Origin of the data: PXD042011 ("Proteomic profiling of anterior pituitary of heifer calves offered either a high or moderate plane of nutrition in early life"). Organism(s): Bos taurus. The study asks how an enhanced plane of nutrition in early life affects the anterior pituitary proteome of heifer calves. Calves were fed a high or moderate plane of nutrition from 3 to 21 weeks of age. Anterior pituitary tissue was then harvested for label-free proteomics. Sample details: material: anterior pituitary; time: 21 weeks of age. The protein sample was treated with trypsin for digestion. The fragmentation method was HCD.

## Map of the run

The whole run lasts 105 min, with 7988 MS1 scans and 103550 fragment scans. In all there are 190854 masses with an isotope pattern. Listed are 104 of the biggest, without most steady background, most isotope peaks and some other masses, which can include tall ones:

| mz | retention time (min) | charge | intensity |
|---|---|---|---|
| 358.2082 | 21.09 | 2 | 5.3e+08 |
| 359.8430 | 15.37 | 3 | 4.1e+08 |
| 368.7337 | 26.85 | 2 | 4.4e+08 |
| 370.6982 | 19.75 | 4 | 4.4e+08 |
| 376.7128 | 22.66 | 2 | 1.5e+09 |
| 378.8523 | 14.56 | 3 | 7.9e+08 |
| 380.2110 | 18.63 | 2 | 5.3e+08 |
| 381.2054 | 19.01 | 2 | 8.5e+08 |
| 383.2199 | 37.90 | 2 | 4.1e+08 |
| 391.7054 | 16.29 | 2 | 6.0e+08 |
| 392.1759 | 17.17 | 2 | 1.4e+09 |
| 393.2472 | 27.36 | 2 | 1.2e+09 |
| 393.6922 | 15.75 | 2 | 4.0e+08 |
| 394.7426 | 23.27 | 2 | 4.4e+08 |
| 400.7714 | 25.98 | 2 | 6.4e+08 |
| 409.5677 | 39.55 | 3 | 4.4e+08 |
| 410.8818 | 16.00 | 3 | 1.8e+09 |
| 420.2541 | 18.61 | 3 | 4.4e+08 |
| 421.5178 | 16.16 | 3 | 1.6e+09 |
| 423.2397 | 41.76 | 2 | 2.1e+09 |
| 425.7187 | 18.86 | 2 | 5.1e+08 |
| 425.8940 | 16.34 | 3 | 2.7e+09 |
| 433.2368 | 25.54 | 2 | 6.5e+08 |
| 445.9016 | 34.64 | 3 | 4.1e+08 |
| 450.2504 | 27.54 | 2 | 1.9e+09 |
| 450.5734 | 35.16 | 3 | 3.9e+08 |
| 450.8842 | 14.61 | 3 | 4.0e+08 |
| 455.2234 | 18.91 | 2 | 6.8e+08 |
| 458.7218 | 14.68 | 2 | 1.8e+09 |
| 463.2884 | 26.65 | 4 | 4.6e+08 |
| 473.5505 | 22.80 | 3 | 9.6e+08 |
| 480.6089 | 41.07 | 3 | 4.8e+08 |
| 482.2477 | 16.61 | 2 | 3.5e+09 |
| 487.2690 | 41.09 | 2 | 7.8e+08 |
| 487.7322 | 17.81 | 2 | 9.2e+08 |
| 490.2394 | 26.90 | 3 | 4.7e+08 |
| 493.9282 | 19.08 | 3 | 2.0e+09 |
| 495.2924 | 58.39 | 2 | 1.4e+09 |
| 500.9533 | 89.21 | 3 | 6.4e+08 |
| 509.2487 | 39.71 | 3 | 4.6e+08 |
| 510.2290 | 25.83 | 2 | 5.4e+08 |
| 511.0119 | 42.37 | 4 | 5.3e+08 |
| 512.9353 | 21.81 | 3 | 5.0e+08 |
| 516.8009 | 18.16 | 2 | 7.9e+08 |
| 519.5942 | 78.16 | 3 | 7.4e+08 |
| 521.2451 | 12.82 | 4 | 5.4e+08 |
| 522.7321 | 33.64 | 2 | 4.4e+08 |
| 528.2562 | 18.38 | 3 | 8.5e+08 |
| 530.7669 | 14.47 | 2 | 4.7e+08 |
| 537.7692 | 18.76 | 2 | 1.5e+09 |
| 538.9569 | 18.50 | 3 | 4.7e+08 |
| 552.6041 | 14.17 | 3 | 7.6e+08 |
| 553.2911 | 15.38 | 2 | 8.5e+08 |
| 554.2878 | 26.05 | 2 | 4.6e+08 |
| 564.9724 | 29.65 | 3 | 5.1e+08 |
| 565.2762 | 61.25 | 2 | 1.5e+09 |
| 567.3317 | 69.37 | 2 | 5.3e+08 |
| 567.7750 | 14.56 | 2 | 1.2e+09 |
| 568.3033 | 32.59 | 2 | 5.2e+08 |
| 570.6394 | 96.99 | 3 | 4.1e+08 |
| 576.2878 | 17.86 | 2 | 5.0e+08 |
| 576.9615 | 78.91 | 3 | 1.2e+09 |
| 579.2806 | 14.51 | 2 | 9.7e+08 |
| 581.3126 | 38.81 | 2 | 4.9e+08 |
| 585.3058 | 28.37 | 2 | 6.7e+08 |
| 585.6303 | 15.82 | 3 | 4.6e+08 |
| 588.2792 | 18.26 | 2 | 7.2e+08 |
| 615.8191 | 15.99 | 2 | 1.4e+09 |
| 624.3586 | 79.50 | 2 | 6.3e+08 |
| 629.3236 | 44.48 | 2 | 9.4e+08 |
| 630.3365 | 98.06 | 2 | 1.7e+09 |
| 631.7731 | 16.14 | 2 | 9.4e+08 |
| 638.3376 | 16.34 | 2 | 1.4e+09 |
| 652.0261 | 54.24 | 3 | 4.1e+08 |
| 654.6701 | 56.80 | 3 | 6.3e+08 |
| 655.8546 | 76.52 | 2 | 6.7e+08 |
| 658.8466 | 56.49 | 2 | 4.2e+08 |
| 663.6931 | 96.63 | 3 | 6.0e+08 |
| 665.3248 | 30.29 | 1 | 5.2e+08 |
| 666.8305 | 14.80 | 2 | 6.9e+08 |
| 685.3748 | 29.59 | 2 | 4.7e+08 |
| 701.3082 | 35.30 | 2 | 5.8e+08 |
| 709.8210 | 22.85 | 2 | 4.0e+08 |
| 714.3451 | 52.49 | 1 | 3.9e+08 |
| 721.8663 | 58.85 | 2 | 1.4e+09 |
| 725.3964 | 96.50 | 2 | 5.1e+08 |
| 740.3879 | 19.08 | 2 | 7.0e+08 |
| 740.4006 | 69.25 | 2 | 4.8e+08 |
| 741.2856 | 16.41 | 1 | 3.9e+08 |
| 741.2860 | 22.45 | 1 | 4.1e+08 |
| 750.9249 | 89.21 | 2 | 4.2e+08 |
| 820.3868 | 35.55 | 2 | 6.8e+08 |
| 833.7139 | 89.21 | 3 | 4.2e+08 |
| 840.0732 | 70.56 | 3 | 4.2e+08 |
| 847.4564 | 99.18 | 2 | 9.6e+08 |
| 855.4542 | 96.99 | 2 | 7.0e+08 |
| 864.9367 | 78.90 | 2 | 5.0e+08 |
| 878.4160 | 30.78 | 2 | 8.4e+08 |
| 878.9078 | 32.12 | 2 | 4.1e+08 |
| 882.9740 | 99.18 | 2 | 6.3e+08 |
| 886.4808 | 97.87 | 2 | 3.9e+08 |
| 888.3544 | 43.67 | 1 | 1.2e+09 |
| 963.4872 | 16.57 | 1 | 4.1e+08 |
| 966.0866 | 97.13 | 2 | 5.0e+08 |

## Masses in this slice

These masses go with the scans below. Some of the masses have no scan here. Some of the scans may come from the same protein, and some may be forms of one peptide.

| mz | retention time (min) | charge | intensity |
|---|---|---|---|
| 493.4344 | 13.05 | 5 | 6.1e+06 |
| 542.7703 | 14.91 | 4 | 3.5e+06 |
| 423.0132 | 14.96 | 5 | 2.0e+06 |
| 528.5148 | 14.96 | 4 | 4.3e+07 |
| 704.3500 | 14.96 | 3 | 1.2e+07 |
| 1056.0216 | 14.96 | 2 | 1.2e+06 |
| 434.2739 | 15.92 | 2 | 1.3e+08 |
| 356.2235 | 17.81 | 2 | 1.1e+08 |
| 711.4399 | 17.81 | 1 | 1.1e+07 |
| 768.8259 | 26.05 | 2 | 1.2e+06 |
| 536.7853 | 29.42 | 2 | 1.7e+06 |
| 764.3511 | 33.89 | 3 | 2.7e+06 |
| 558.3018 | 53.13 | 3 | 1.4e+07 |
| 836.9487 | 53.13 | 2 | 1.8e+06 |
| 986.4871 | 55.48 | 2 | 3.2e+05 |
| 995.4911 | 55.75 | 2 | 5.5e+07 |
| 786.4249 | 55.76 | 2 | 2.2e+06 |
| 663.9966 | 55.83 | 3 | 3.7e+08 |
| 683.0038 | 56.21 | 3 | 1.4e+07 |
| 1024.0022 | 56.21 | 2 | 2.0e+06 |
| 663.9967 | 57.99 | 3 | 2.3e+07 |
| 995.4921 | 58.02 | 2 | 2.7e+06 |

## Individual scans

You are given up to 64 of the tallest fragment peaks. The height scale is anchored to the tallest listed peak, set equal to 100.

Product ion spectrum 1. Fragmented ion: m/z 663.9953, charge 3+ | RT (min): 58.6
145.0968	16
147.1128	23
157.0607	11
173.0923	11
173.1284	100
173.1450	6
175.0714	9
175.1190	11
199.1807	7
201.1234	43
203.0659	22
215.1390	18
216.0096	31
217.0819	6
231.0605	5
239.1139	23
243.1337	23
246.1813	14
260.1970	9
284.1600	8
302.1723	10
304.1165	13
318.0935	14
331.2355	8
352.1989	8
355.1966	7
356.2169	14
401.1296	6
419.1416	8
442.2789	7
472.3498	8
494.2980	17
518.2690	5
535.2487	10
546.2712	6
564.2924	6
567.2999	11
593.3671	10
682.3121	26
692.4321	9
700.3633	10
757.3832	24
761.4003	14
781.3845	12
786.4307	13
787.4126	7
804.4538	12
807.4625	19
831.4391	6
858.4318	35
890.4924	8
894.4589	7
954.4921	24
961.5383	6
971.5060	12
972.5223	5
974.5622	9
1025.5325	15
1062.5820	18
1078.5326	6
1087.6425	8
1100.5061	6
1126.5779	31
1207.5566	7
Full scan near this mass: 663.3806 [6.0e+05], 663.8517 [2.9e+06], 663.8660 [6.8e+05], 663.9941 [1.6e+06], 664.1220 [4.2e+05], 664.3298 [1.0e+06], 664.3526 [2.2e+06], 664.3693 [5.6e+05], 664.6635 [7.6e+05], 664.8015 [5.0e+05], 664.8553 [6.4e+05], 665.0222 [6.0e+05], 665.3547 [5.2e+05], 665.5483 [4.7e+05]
Candidate: SDDTPNRPYLDEDLLVK
Match confidence: probable, 90%
Alternatives: none
Peak annotations: y1 147.1128, b2 203.0659, y2 246.1813, b3 318.0935, y13^2 786.4307, a2 175.0714, y4 472.3498, b4 419.1416, y15^2 894.4589, b4-H2O 401.1296, y7 831.4391
Likely co-fragmented peptide: TVTAM[Oxidation]DVVYALK (2+), giving b2 201.1234, y2 260.1970, b3 302.1723, y3 331.2355, y4 494.2980, y5 593.3671, y6 692.4321, y7 807.4625, y8 954.4921, y9 1025.5325, y10 1126.5779

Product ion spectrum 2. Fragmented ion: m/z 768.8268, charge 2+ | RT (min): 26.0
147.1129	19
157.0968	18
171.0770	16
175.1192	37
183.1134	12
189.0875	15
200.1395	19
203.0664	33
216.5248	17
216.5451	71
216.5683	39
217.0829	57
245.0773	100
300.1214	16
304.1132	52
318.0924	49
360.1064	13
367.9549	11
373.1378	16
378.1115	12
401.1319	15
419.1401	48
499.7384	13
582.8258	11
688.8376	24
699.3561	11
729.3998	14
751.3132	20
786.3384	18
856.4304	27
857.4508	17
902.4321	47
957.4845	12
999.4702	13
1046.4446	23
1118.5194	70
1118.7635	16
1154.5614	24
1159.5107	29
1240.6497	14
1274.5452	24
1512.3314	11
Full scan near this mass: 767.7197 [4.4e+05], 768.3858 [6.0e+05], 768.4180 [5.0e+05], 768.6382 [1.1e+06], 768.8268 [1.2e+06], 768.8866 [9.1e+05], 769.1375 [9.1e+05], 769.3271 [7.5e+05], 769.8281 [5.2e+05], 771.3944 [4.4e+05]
Relative to scan 1, this peptide measures about 453.33 Da lighter. The peaks in common include that scan's b2, b3 and b4. Moved by the same mass: that scan's y7 to 378.1115 (y3 here).
Candidate: SDDTPNRPYLDED
Match confidence: secure, 99%
Alternatives: none
Peak annotations: y2-H2O 245.0773, y9 1118.5194, b3 318.0924, b4 419.1401, b2 203.0664, b11 1274.5452, b9 1046.4446, y6 751.3132, b7 786.3384, b4-H2O 401.1319, y3-H2O 360.1064, y3 378.1115

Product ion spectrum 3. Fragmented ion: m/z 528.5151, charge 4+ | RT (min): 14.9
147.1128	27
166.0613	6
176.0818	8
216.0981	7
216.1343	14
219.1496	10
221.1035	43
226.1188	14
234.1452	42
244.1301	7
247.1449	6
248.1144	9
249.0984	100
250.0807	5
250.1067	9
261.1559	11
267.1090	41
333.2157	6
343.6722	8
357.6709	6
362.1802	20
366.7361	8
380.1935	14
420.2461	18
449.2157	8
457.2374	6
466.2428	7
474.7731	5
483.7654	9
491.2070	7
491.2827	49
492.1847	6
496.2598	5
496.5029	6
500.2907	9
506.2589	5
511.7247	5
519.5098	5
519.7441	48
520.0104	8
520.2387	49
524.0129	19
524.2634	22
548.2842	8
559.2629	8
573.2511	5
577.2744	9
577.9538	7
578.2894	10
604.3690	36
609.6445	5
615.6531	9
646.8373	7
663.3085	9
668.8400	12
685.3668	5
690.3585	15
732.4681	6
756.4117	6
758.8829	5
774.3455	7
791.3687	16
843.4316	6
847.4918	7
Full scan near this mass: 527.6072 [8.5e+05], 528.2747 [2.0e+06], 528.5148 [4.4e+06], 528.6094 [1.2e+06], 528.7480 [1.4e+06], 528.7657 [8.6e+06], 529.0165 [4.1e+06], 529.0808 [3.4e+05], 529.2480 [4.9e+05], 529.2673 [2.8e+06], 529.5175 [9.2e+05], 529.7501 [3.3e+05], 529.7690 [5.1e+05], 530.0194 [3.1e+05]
Candidate: EHLSQHSSQETDKLASVSK
Match confidence: secure, 99%
Alternatives: none
Peak annotations: b2-H2O 249.0984, y5 491.2827, y2 234.1452, b2 267.1090, y6 604.3690, y1 147.1128, p-NH3^4 524.2634, b3-H2O 362.1802, p-H2O^4 524.0129, y4 420.2461, y13^2 690.3585, b3 380.1935, y2-H2O 216.1343, y16^3+i 578.2894, b5-H2O 577.2744, y17^3 615.6531, y7^2 366.7361, b4-H2O 449.2157, y12^2 646.8373, y16^3 577.9538, internal SQ 216.0981, internal HLSQ 466.2428, internal DK 244.1301, y8 847.4918, b6-H2O^2 357.6709, y3 333.2157, y7 732.4681, y14^3 506.2589, y9^2 474.7731, y14^2 758.8829, b10-H2O^2 573.2511

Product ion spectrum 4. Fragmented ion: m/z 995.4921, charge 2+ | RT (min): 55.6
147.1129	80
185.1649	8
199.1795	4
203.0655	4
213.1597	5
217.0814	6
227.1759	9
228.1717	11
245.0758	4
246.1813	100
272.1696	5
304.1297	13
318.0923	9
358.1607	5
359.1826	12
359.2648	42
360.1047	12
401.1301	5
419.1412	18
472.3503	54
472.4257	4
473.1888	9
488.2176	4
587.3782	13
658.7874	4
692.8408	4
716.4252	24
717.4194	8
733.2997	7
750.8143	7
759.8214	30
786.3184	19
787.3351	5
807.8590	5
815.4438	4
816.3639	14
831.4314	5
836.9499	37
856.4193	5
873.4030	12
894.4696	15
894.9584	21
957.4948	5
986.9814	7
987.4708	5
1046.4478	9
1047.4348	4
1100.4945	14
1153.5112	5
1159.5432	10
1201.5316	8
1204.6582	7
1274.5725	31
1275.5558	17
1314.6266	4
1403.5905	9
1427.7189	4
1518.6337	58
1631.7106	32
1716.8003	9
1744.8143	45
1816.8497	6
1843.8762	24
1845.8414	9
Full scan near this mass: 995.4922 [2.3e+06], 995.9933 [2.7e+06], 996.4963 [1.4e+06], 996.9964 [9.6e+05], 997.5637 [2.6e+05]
The same neutral mass as scan 1, in a different charge state, but 3 min earlier. The peaks in common include scan 1's b2, b3, b4, y1, y2, y4, y7 and y15^2.
Candidate: SDDTPNRPYLDEDLLVK
Match confidence: secure, 99%
Alternatives: none
Peak annotations: y2 246.1813, y1 147.1129, b13 1518.6337, y4 472.3503, b15 1744.8143, y3 359.2648, y14^2 836.9499, b14 1631.7106, b11 1274.5725, b13^2 759.8214, y6 716.4252, b16 1843.8762, b4 419.1412, y15^2 894.4696, b14^2 816.3639, y5 587.3782, internal DED 360.1047, y2-H2O 228.1717, b10 1159.5432, internal LDED 473.1888, b12 1403.5905, a15 1716.8003, internal LL 227.1759, b9 1046.4478, b3 318.0923, internal LV-CO 185.1649, b13-H2O^2 750.8143, y10 1204.6582, p-NH3^2 986.9814, internal PYLDED 733.2997, internal DT 217.0814, b14-NH3^2 807.8590, internal LV 213.1597, internal LDE 358.1607, y7 831.4314, b4-H2O 401.1301, internal DE 245.0758, b2 203.0655, internal LL-CO 199.1795

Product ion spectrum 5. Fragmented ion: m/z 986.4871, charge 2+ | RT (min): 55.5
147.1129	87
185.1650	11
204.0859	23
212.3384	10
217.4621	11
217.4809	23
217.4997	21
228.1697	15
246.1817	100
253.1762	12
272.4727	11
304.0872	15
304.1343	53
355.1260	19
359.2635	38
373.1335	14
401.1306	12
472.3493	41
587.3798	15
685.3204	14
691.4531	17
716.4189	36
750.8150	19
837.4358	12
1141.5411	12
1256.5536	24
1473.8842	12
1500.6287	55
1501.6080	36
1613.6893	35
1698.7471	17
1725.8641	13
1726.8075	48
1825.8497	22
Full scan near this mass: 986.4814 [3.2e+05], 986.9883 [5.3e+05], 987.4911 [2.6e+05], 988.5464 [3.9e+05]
Candidate: SDDT[Dehydrated]PNRPYLDEDLLVK
Match confidence: outside chance, 20%
Alternatives: SD[Dehydrated]DTPNRPYLDEDLLVK, outside chance, 20%; SDD[Dehydrated]TPNRPYLDEDLLVK, outside chance, 20%; S[Dehydrated]DDTPNRPYLDEDLLVK, outside chance, 20%
Peak annotations for the first candidate: y2 246.1817, y1 147.1129, b13 1500.6287, b15 1726.8075, y4 472.3493, y3 359.2635, y6 716.4189, b14 1613.6893, b11 1256.5536, b16 1825.8497, b13^2 750.8150, y2-H2O 228.1697, y5 587.3798, a4 373.1335, b10 1141.5411, b4 401.1306

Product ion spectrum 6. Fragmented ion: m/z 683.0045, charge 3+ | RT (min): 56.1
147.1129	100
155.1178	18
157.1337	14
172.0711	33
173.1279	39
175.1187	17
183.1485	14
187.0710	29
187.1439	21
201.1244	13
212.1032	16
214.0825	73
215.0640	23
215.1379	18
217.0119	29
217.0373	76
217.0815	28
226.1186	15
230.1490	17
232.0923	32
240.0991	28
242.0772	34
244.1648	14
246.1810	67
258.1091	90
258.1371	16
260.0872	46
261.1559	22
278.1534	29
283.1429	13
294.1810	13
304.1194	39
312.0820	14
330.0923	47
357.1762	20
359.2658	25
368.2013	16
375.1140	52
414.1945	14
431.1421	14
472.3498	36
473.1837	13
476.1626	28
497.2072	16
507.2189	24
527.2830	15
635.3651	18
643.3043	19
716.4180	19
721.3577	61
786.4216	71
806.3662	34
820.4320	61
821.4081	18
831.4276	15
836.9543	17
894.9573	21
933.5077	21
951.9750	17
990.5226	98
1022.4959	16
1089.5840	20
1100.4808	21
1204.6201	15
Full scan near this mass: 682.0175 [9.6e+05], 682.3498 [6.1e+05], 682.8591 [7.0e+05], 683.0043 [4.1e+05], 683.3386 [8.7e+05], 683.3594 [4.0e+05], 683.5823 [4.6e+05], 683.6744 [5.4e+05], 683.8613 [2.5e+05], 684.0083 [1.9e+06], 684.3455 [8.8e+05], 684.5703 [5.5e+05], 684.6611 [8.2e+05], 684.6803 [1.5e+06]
Relative to scan 4, this peptide measures about 57.02 Da heavier. Shared peaks include that scan's y1, y2, y3, y4, y6 and y14^2. Shifted by that mass: that scan's b2 to 260.0872, b3 to 375.1140, b4 to 476.1626.
Candidate: [Carbamidomethyl]-SDDTPNRPYLDEDLLVK
Match confidence: probable, 90%
Alternatives: none
Peak annotations: y1 147.1129, y13^2 786.4216, y2 246.1810, b3 375.1140, b2 260.0872, y4 472.3498, b2-H2O 242.0772, a2 232.0923, b4 476.1626, y3 359.2658, y9-H2O 1089.5840, y6 716.4180, y16^2 951.9750, y14^2 836.9543, internal PNR 368.2013, internal LDED 473.1837

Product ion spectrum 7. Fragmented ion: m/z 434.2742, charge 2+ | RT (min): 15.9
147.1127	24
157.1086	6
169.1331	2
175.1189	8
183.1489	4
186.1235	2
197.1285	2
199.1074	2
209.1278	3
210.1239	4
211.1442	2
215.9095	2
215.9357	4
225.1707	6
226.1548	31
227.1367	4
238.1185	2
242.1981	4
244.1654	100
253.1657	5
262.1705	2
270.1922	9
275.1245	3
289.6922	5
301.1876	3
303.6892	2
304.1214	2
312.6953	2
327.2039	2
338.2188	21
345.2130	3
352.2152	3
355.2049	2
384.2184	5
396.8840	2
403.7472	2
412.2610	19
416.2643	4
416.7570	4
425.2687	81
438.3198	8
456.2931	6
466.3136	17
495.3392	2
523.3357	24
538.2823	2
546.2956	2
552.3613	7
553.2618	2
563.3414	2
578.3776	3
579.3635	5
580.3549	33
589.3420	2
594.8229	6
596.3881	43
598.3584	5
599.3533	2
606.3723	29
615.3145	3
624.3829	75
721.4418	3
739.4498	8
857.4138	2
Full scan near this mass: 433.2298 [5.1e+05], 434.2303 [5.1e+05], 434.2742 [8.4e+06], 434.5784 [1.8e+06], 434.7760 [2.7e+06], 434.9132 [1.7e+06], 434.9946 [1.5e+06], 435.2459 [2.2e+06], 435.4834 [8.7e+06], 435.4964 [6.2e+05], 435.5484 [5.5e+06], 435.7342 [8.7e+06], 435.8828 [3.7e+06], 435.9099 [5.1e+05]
Candidate: RLPVGTPK
Match confidence: secure, 99%
Alternatives: none
Peak annotations: y2 244.1654, p-H2O^2 425.2687, b6 624.3829, a6 596.3881, y2-H2O 226.1548, b6-H2O 606.3723, y1 147.1127, b5 523.3357, b4 466.3136, b2 270.1922, a4 438.3198, y6 598.3584, b2-NH3 253.1657, internal LP-CO 183.1489, y2-NH3 227.1367, a2 242.1981, y3 345.2130, b7-H2O^2 352.2152, b7 721.4418, internal PV 197.1285, a5 495.3392, internal PV-CO 169.1331, internal LP 211.1442, y3-H2O 327.2039, b6^2 312.6953, b6-H2O^2 303.6892, b5^2 262.1705, internal TP 199.1074

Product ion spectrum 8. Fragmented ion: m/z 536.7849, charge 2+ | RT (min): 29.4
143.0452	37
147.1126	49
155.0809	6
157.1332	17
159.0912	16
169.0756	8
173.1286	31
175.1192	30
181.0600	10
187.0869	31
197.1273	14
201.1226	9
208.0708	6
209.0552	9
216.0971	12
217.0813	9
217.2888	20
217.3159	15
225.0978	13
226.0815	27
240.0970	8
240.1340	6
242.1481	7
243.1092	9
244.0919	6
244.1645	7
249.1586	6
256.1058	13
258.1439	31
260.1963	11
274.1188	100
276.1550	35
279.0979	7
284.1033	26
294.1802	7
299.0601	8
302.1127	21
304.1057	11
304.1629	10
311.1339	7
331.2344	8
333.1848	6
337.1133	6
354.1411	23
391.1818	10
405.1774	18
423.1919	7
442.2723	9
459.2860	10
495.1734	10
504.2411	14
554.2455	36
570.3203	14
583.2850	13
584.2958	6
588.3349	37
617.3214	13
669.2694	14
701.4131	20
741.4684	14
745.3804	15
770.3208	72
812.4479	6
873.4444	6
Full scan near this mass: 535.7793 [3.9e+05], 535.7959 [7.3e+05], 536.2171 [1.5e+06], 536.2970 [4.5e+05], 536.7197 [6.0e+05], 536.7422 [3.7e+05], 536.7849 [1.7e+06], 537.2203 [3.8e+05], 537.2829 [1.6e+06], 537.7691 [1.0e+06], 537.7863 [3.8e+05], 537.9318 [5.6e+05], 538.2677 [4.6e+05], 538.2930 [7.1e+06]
Candidate: ENQIEQALK
Match confidence: secure, 99%
Alternatives: none
Peak annotations: y1 147.1126, y5 588.3349, b2-H2O 226.0815, b3-H2O 354.1411, y6 701.4131, y5-H2O 570.3203, a2 216.0971, y2 260.1963, y4 459.2860, y3 331.2344, b2 244.0919, y7-NH3 812.4479

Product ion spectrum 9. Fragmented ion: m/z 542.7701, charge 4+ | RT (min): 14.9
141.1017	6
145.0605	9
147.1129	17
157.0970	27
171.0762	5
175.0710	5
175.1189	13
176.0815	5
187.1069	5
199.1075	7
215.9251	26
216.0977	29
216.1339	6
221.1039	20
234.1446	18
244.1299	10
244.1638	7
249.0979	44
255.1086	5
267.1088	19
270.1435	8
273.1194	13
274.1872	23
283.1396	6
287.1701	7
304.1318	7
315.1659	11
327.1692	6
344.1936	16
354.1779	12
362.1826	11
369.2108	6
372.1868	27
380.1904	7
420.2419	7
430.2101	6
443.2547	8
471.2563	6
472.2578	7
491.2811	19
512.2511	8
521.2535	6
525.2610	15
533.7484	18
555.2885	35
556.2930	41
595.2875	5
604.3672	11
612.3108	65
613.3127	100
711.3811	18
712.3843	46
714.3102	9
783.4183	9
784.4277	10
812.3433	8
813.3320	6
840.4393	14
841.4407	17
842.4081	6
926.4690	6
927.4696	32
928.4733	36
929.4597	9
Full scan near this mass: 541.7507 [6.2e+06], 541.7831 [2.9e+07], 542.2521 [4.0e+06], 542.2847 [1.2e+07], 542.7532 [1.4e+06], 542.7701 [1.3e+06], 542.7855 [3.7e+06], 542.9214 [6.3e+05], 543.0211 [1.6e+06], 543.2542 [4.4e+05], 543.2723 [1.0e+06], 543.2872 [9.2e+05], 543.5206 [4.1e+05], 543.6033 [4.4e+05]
Candidate: EHLSQH[Carbamidomethyl]SSQETDKLASVSK
Match confidence: outside chance, 15%
Alternatives: EHLSQHSSQETDK[Carbamidomethyl]LASVSK, outside chance, 15%
Peak annotations for the first candidate: b2-H2O 249.0979, b2 267.1088, y5 491.2811, y2 234.1446, y1 147.1129, y14^3 525.2610, y6 604.3672, b3-H2O 362.1826, y4 420.2419, b3 380.1904, y2-H2O 216.1339, y15-H2O^2 842.4081, b5 595.2875

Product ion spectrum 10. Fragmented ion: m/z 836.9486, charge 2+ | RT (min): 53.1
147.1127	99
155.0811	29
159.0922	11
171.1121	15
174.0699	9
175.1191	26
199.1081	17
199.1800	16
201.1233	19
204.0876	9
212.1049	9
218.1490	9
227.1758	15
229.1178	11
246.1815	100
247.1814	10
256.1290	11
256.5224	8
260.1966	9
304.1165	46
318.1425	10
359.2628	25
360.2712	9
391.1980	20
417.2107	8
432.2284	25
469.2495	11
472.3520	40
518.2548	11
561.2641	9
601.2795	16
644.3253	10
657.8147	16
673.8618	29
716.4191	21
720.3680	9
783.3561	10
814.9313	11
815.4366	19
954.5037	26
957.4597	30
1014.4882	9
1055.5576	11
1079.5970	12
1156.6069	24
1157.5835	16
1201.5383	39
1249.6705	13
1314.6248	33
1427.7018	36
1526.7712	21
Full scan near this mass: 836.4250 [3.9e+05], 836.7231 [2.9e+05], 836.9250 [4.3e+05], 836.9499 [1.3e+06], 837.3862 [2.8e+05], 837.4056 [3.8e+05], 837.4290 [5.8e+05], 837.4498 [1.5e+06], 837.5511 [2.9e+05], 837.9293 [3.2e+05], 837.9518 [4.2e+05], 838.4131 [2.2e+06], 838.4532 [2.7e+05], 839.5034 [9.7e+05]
Relative to scan 1, the neutral mass is about 317.08 Da lighter. Recurring here: that scan's y1, y2 and y4.
Candidate: TPNRPYLDEDLLVK
Match confidence: secure, 99%
Alternatives: none
Peak annotations: y2 246.1815, y1 147.1127, y4 472.3520, b10 1201.5383, b12 1427.7018, b11 1314.6248, b8 957.4597, y3 359.2628, b13 1526.7712, y6 716.4191, internal LD-CO 201.1233, b2 199.1081, internal LL-CO 199.1800, b10^2 601.2795, b11^2 657.8147, a2 171.1121, internal LL 227.1758, internal LD 229.1178, b4 469.2495

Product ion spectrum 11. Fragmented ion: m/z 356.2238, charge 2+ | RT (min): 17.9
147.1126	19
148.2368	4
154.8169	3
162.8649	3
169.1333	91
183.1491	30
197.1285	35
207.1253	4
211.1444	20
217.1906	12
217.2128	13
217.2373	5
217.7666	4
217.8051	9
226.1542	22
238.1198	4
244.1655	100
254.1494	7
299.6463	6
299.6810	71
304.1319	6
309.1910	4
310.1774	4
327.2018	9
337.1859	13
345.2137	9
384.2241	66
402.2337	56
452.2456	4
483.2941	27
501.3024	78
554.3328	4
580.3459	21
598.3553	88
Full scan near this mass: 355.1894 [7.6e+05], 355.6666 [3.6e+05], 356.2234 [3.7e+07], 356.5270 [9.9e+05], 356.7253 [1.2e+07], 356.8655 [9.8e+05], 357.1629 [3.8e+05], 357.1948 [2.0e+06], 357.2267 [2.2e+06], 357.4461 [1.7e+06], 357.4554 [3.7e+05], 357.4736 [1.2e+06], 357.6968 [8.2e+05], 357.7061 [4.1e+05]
Relative to scan 7, this peptide measures about 156.10 Da lighter. The peaks in common include scan 7's y1, y2, y3 and y6.
Candidate: LPVGTPK
Match confidence: secure, 99%
Alternatives: none
Peak annotations: y2 244.1655, internal PV-CO 169.1333, y6 598.3553, y5 501.3024, y6^2 299.6810, y4-H2O 384.2241, y4 402.2337, internal PV 197.1285, a2 183.1491, y5-H2O 483.2941, y2-H2O 226.1542, y6-H2O 580.3459, b2 211.1444, y1 147.1126, y3-H2O 327.2018, y3 345.2137, internal PVG 254.1494

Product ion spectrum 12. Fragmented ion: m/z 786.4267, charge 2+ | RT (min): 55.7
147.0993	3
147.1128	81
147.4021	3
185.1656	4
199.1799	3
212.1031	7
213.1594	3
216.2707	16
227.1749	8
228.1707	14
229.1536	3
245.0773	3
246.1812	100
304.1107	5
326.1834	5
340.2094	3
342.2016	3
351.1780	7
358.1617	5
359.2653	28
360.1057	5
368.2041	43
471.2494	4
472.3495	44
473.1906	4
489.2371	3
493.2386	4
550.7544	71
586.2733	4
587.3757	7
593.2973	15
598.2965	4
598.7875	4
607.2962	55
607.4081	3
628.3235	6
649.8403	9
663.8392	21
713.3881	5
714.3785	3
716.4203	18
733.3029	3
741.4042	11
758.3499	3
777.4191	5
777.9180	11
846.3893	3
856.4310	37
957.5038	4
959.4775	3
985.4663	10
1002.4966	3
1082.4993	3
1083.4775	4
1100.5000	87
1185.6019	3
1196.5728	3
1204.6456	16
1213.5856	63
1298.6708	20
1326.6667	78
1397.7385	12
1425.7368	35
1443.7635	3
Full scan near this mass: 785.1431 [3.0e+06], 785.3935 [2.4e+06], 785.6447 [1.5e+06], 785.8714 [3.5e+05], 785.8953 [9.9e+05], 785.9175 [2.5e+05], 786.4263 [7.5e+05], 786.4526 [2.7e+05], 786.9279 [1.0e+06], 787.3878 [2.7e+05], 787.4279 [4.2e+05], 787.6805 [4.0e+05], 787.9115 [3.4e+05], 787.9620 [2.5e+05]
Against scan 10, this peptide measures about 101.04 Da lighter. Shared peaks include scan 10's y1, y2, y3, y4 and y6. Moved by the same mass, divided by the ion's charge: scan 10's b4 to 368.2041 (b3 here), b8 to 856.4310 (b7 here), b10 to 1100.5000 (b9 here), b10^2 to 550.7544 (b9^2 here), b11 to 1213.5856 (b10 here).
Candidate: PNRPYLDEDLLVK
Match confidence: secure, 99%
Alternatives: none
Peak annotations: y2 246.1812, b9 1100.5000, y1 147.1128, b11 1326.6667, b9^2 550.7544, b10 1213.5856, b10^2 607.2962, y4 472.3495, b3 368.2041, b7 856.4310, b12 1425.7368, y3 359.2653, b11^2 663.8392, a11 1298.6708, y6 716.4203, y10 1204.6456, y2-H2O 228.1707, a12 1397.7385, b6 741.4042, p-NH3^2 777.9180, b8 985.4663, internal LL 227.1749, y5 587.3757, b3-NH3 351.1780, b2 212.1031, b5 628.3235, p-H2O^2 777.4191, internal LDE 358.1617, internal DED 360.1057, internal LV-CO 185.1656, b8^2 493.2386, b9-NH3 1083.4775, b10-NH3^2 598.7875, internal LDED 473.1906, b10-H2O^2 598.2965, a3 340.2094, internal PYLD 489.2371, internal PYLDED 733.3029, y2-NH3 229.1536, internal LV 213.1594, internal LL-CO 199.1799, internal DE 245.0773, internal DLL 342.2016, b9-H2O 1082.4993

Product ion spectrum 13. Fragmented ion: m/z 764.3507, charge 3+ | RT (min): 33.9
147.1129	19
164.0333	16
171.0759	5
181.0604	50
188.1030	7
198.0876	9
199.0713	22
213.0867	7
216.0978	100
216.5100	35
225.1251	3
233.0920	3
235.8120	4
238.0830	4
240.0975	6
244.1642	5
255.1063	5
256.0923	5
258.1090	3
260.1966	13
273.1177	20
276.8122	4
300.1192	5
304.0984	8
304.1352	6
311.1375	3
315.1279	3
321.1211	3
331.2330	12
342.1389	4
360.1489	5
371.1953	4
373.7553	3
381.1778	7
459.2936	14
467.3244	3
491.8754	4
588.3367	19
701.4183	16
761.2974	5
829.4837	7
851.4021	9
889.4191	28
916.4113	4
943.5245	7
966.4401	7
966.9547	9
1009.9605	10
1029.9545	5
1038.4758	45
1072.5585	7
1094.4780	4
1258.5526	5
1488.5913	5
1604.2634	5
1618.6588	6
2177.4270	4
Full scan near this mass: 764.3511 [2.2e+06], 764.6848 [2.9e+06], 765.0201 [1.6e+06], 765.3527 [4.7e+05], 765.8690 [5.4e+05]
Against scan 8, the neutral mass is about 1218.48 Da heavier. Recurring here: that scan's y1, y2, y3, y4, y5 and y6.
Candidate: SQGSTEDDRQDENQIEQALK
Match confidence: secure, 99%
Alternatives: none
Peak annotations: b2 216.0978, y18^2 1038.4758, b2-NH3 199.0713, b3 273.1177, y1 147.1129, y5 588.3367, y6 701.4183, y4 459.2936, y2 260.1966, y3 331.2330, y17^2 1009.9605, b2-H2O 198.0876, y14^2 851.4021, y8 943.5245, a2 188.1030, y9 1072.5585, y16^2 966.4401, y7 829.4837, internal EQ-H2O 240.0975, b4 360.1489, y18-NH3^2 1029.9545, b3-NH3 256.0923, b3-H2O 255.1063, b4-H2O 342.1389, internal EQ 258.1090

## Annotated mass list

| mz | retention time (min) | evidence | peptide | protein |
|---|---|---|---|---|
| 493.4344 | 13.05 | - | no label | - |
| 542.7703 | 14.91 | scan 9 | EHLSQH[Carbamidomethyl]SSQETDKLASVSK (only a guess) | SCG2, if the peptide is right |
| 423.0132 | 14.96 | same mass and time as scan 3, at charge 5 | EHLSQHSSQETDKLASVSK | SCG2 |
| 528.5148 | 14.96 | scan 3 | EHLSQHSSQETDKLASVSK | SCG2 |
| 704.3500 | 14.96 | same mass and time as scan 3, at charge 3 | EHLSQHSSQETDKLASVSK | SCG2 |
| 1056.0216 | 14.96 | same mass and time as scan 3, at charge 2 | EHLSQHSSQETDKLASVSK | SCG2 |
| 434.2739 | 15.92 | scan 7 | RLPVGTPK | SCG2 |
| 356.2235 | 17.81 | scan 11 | LPVGTPK | SCG2 |
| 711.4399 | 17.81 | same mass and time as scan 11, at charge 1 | LPVGTPK | SCG2 |
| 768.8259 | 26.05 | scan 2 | SDDTPNRPYLDED | SCG2 |
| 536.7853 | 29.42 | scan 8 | ENQIEQALK | SCG2 |
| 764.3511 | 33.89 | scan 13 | SQGSTEDDRQDENQIEQALK | SCG2 |
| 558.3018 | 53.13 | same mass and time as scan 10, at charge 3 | TPNRPYLDEDLLVK | SCG2 |
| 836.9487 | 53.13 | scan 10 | TPNRPYLDEDLLVK | SCG2 |
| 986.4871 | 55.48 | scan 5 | SDDT[Dehydrated]PNRPYLDEDLLVK (site uncertain) | SCG2 |
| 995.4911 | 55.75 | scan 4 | SDDTPNRPYLDEDLLVK | SCG2 |
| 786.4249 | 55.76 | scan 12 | PNRPYLDEDLLVK | SCG2 |
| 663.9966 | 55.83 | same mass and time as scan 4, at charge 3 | SDDTPNRPYLDEDLLVK | SCG2 |
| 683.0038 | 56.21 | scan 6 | [Carbamidomethyl]-SDDTPNRPYLDEDLLVK | SCG2 |
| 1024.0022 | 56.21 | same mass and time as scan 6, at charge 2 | [Carbamidomethyl]-SDDTPNRPYLDEDLLVK | SCG2 |
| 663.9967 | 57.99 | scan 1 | SDDTPNRPYLDEDLLVK | SCG2 |
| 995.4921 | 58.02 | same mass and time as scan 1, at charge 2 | SDDTPNRPYLDEDLLVK | SCG2 |

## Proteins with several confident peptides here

- Scans 1, 2, 3, 4, 5, 6, 7, 8, 10, 11, 12 and 13: 9 peptides of Secretogranin-2 (SCG2, P20616). These scans cover residues 525-588 of its 613 residues. Scan 9 may belong here too.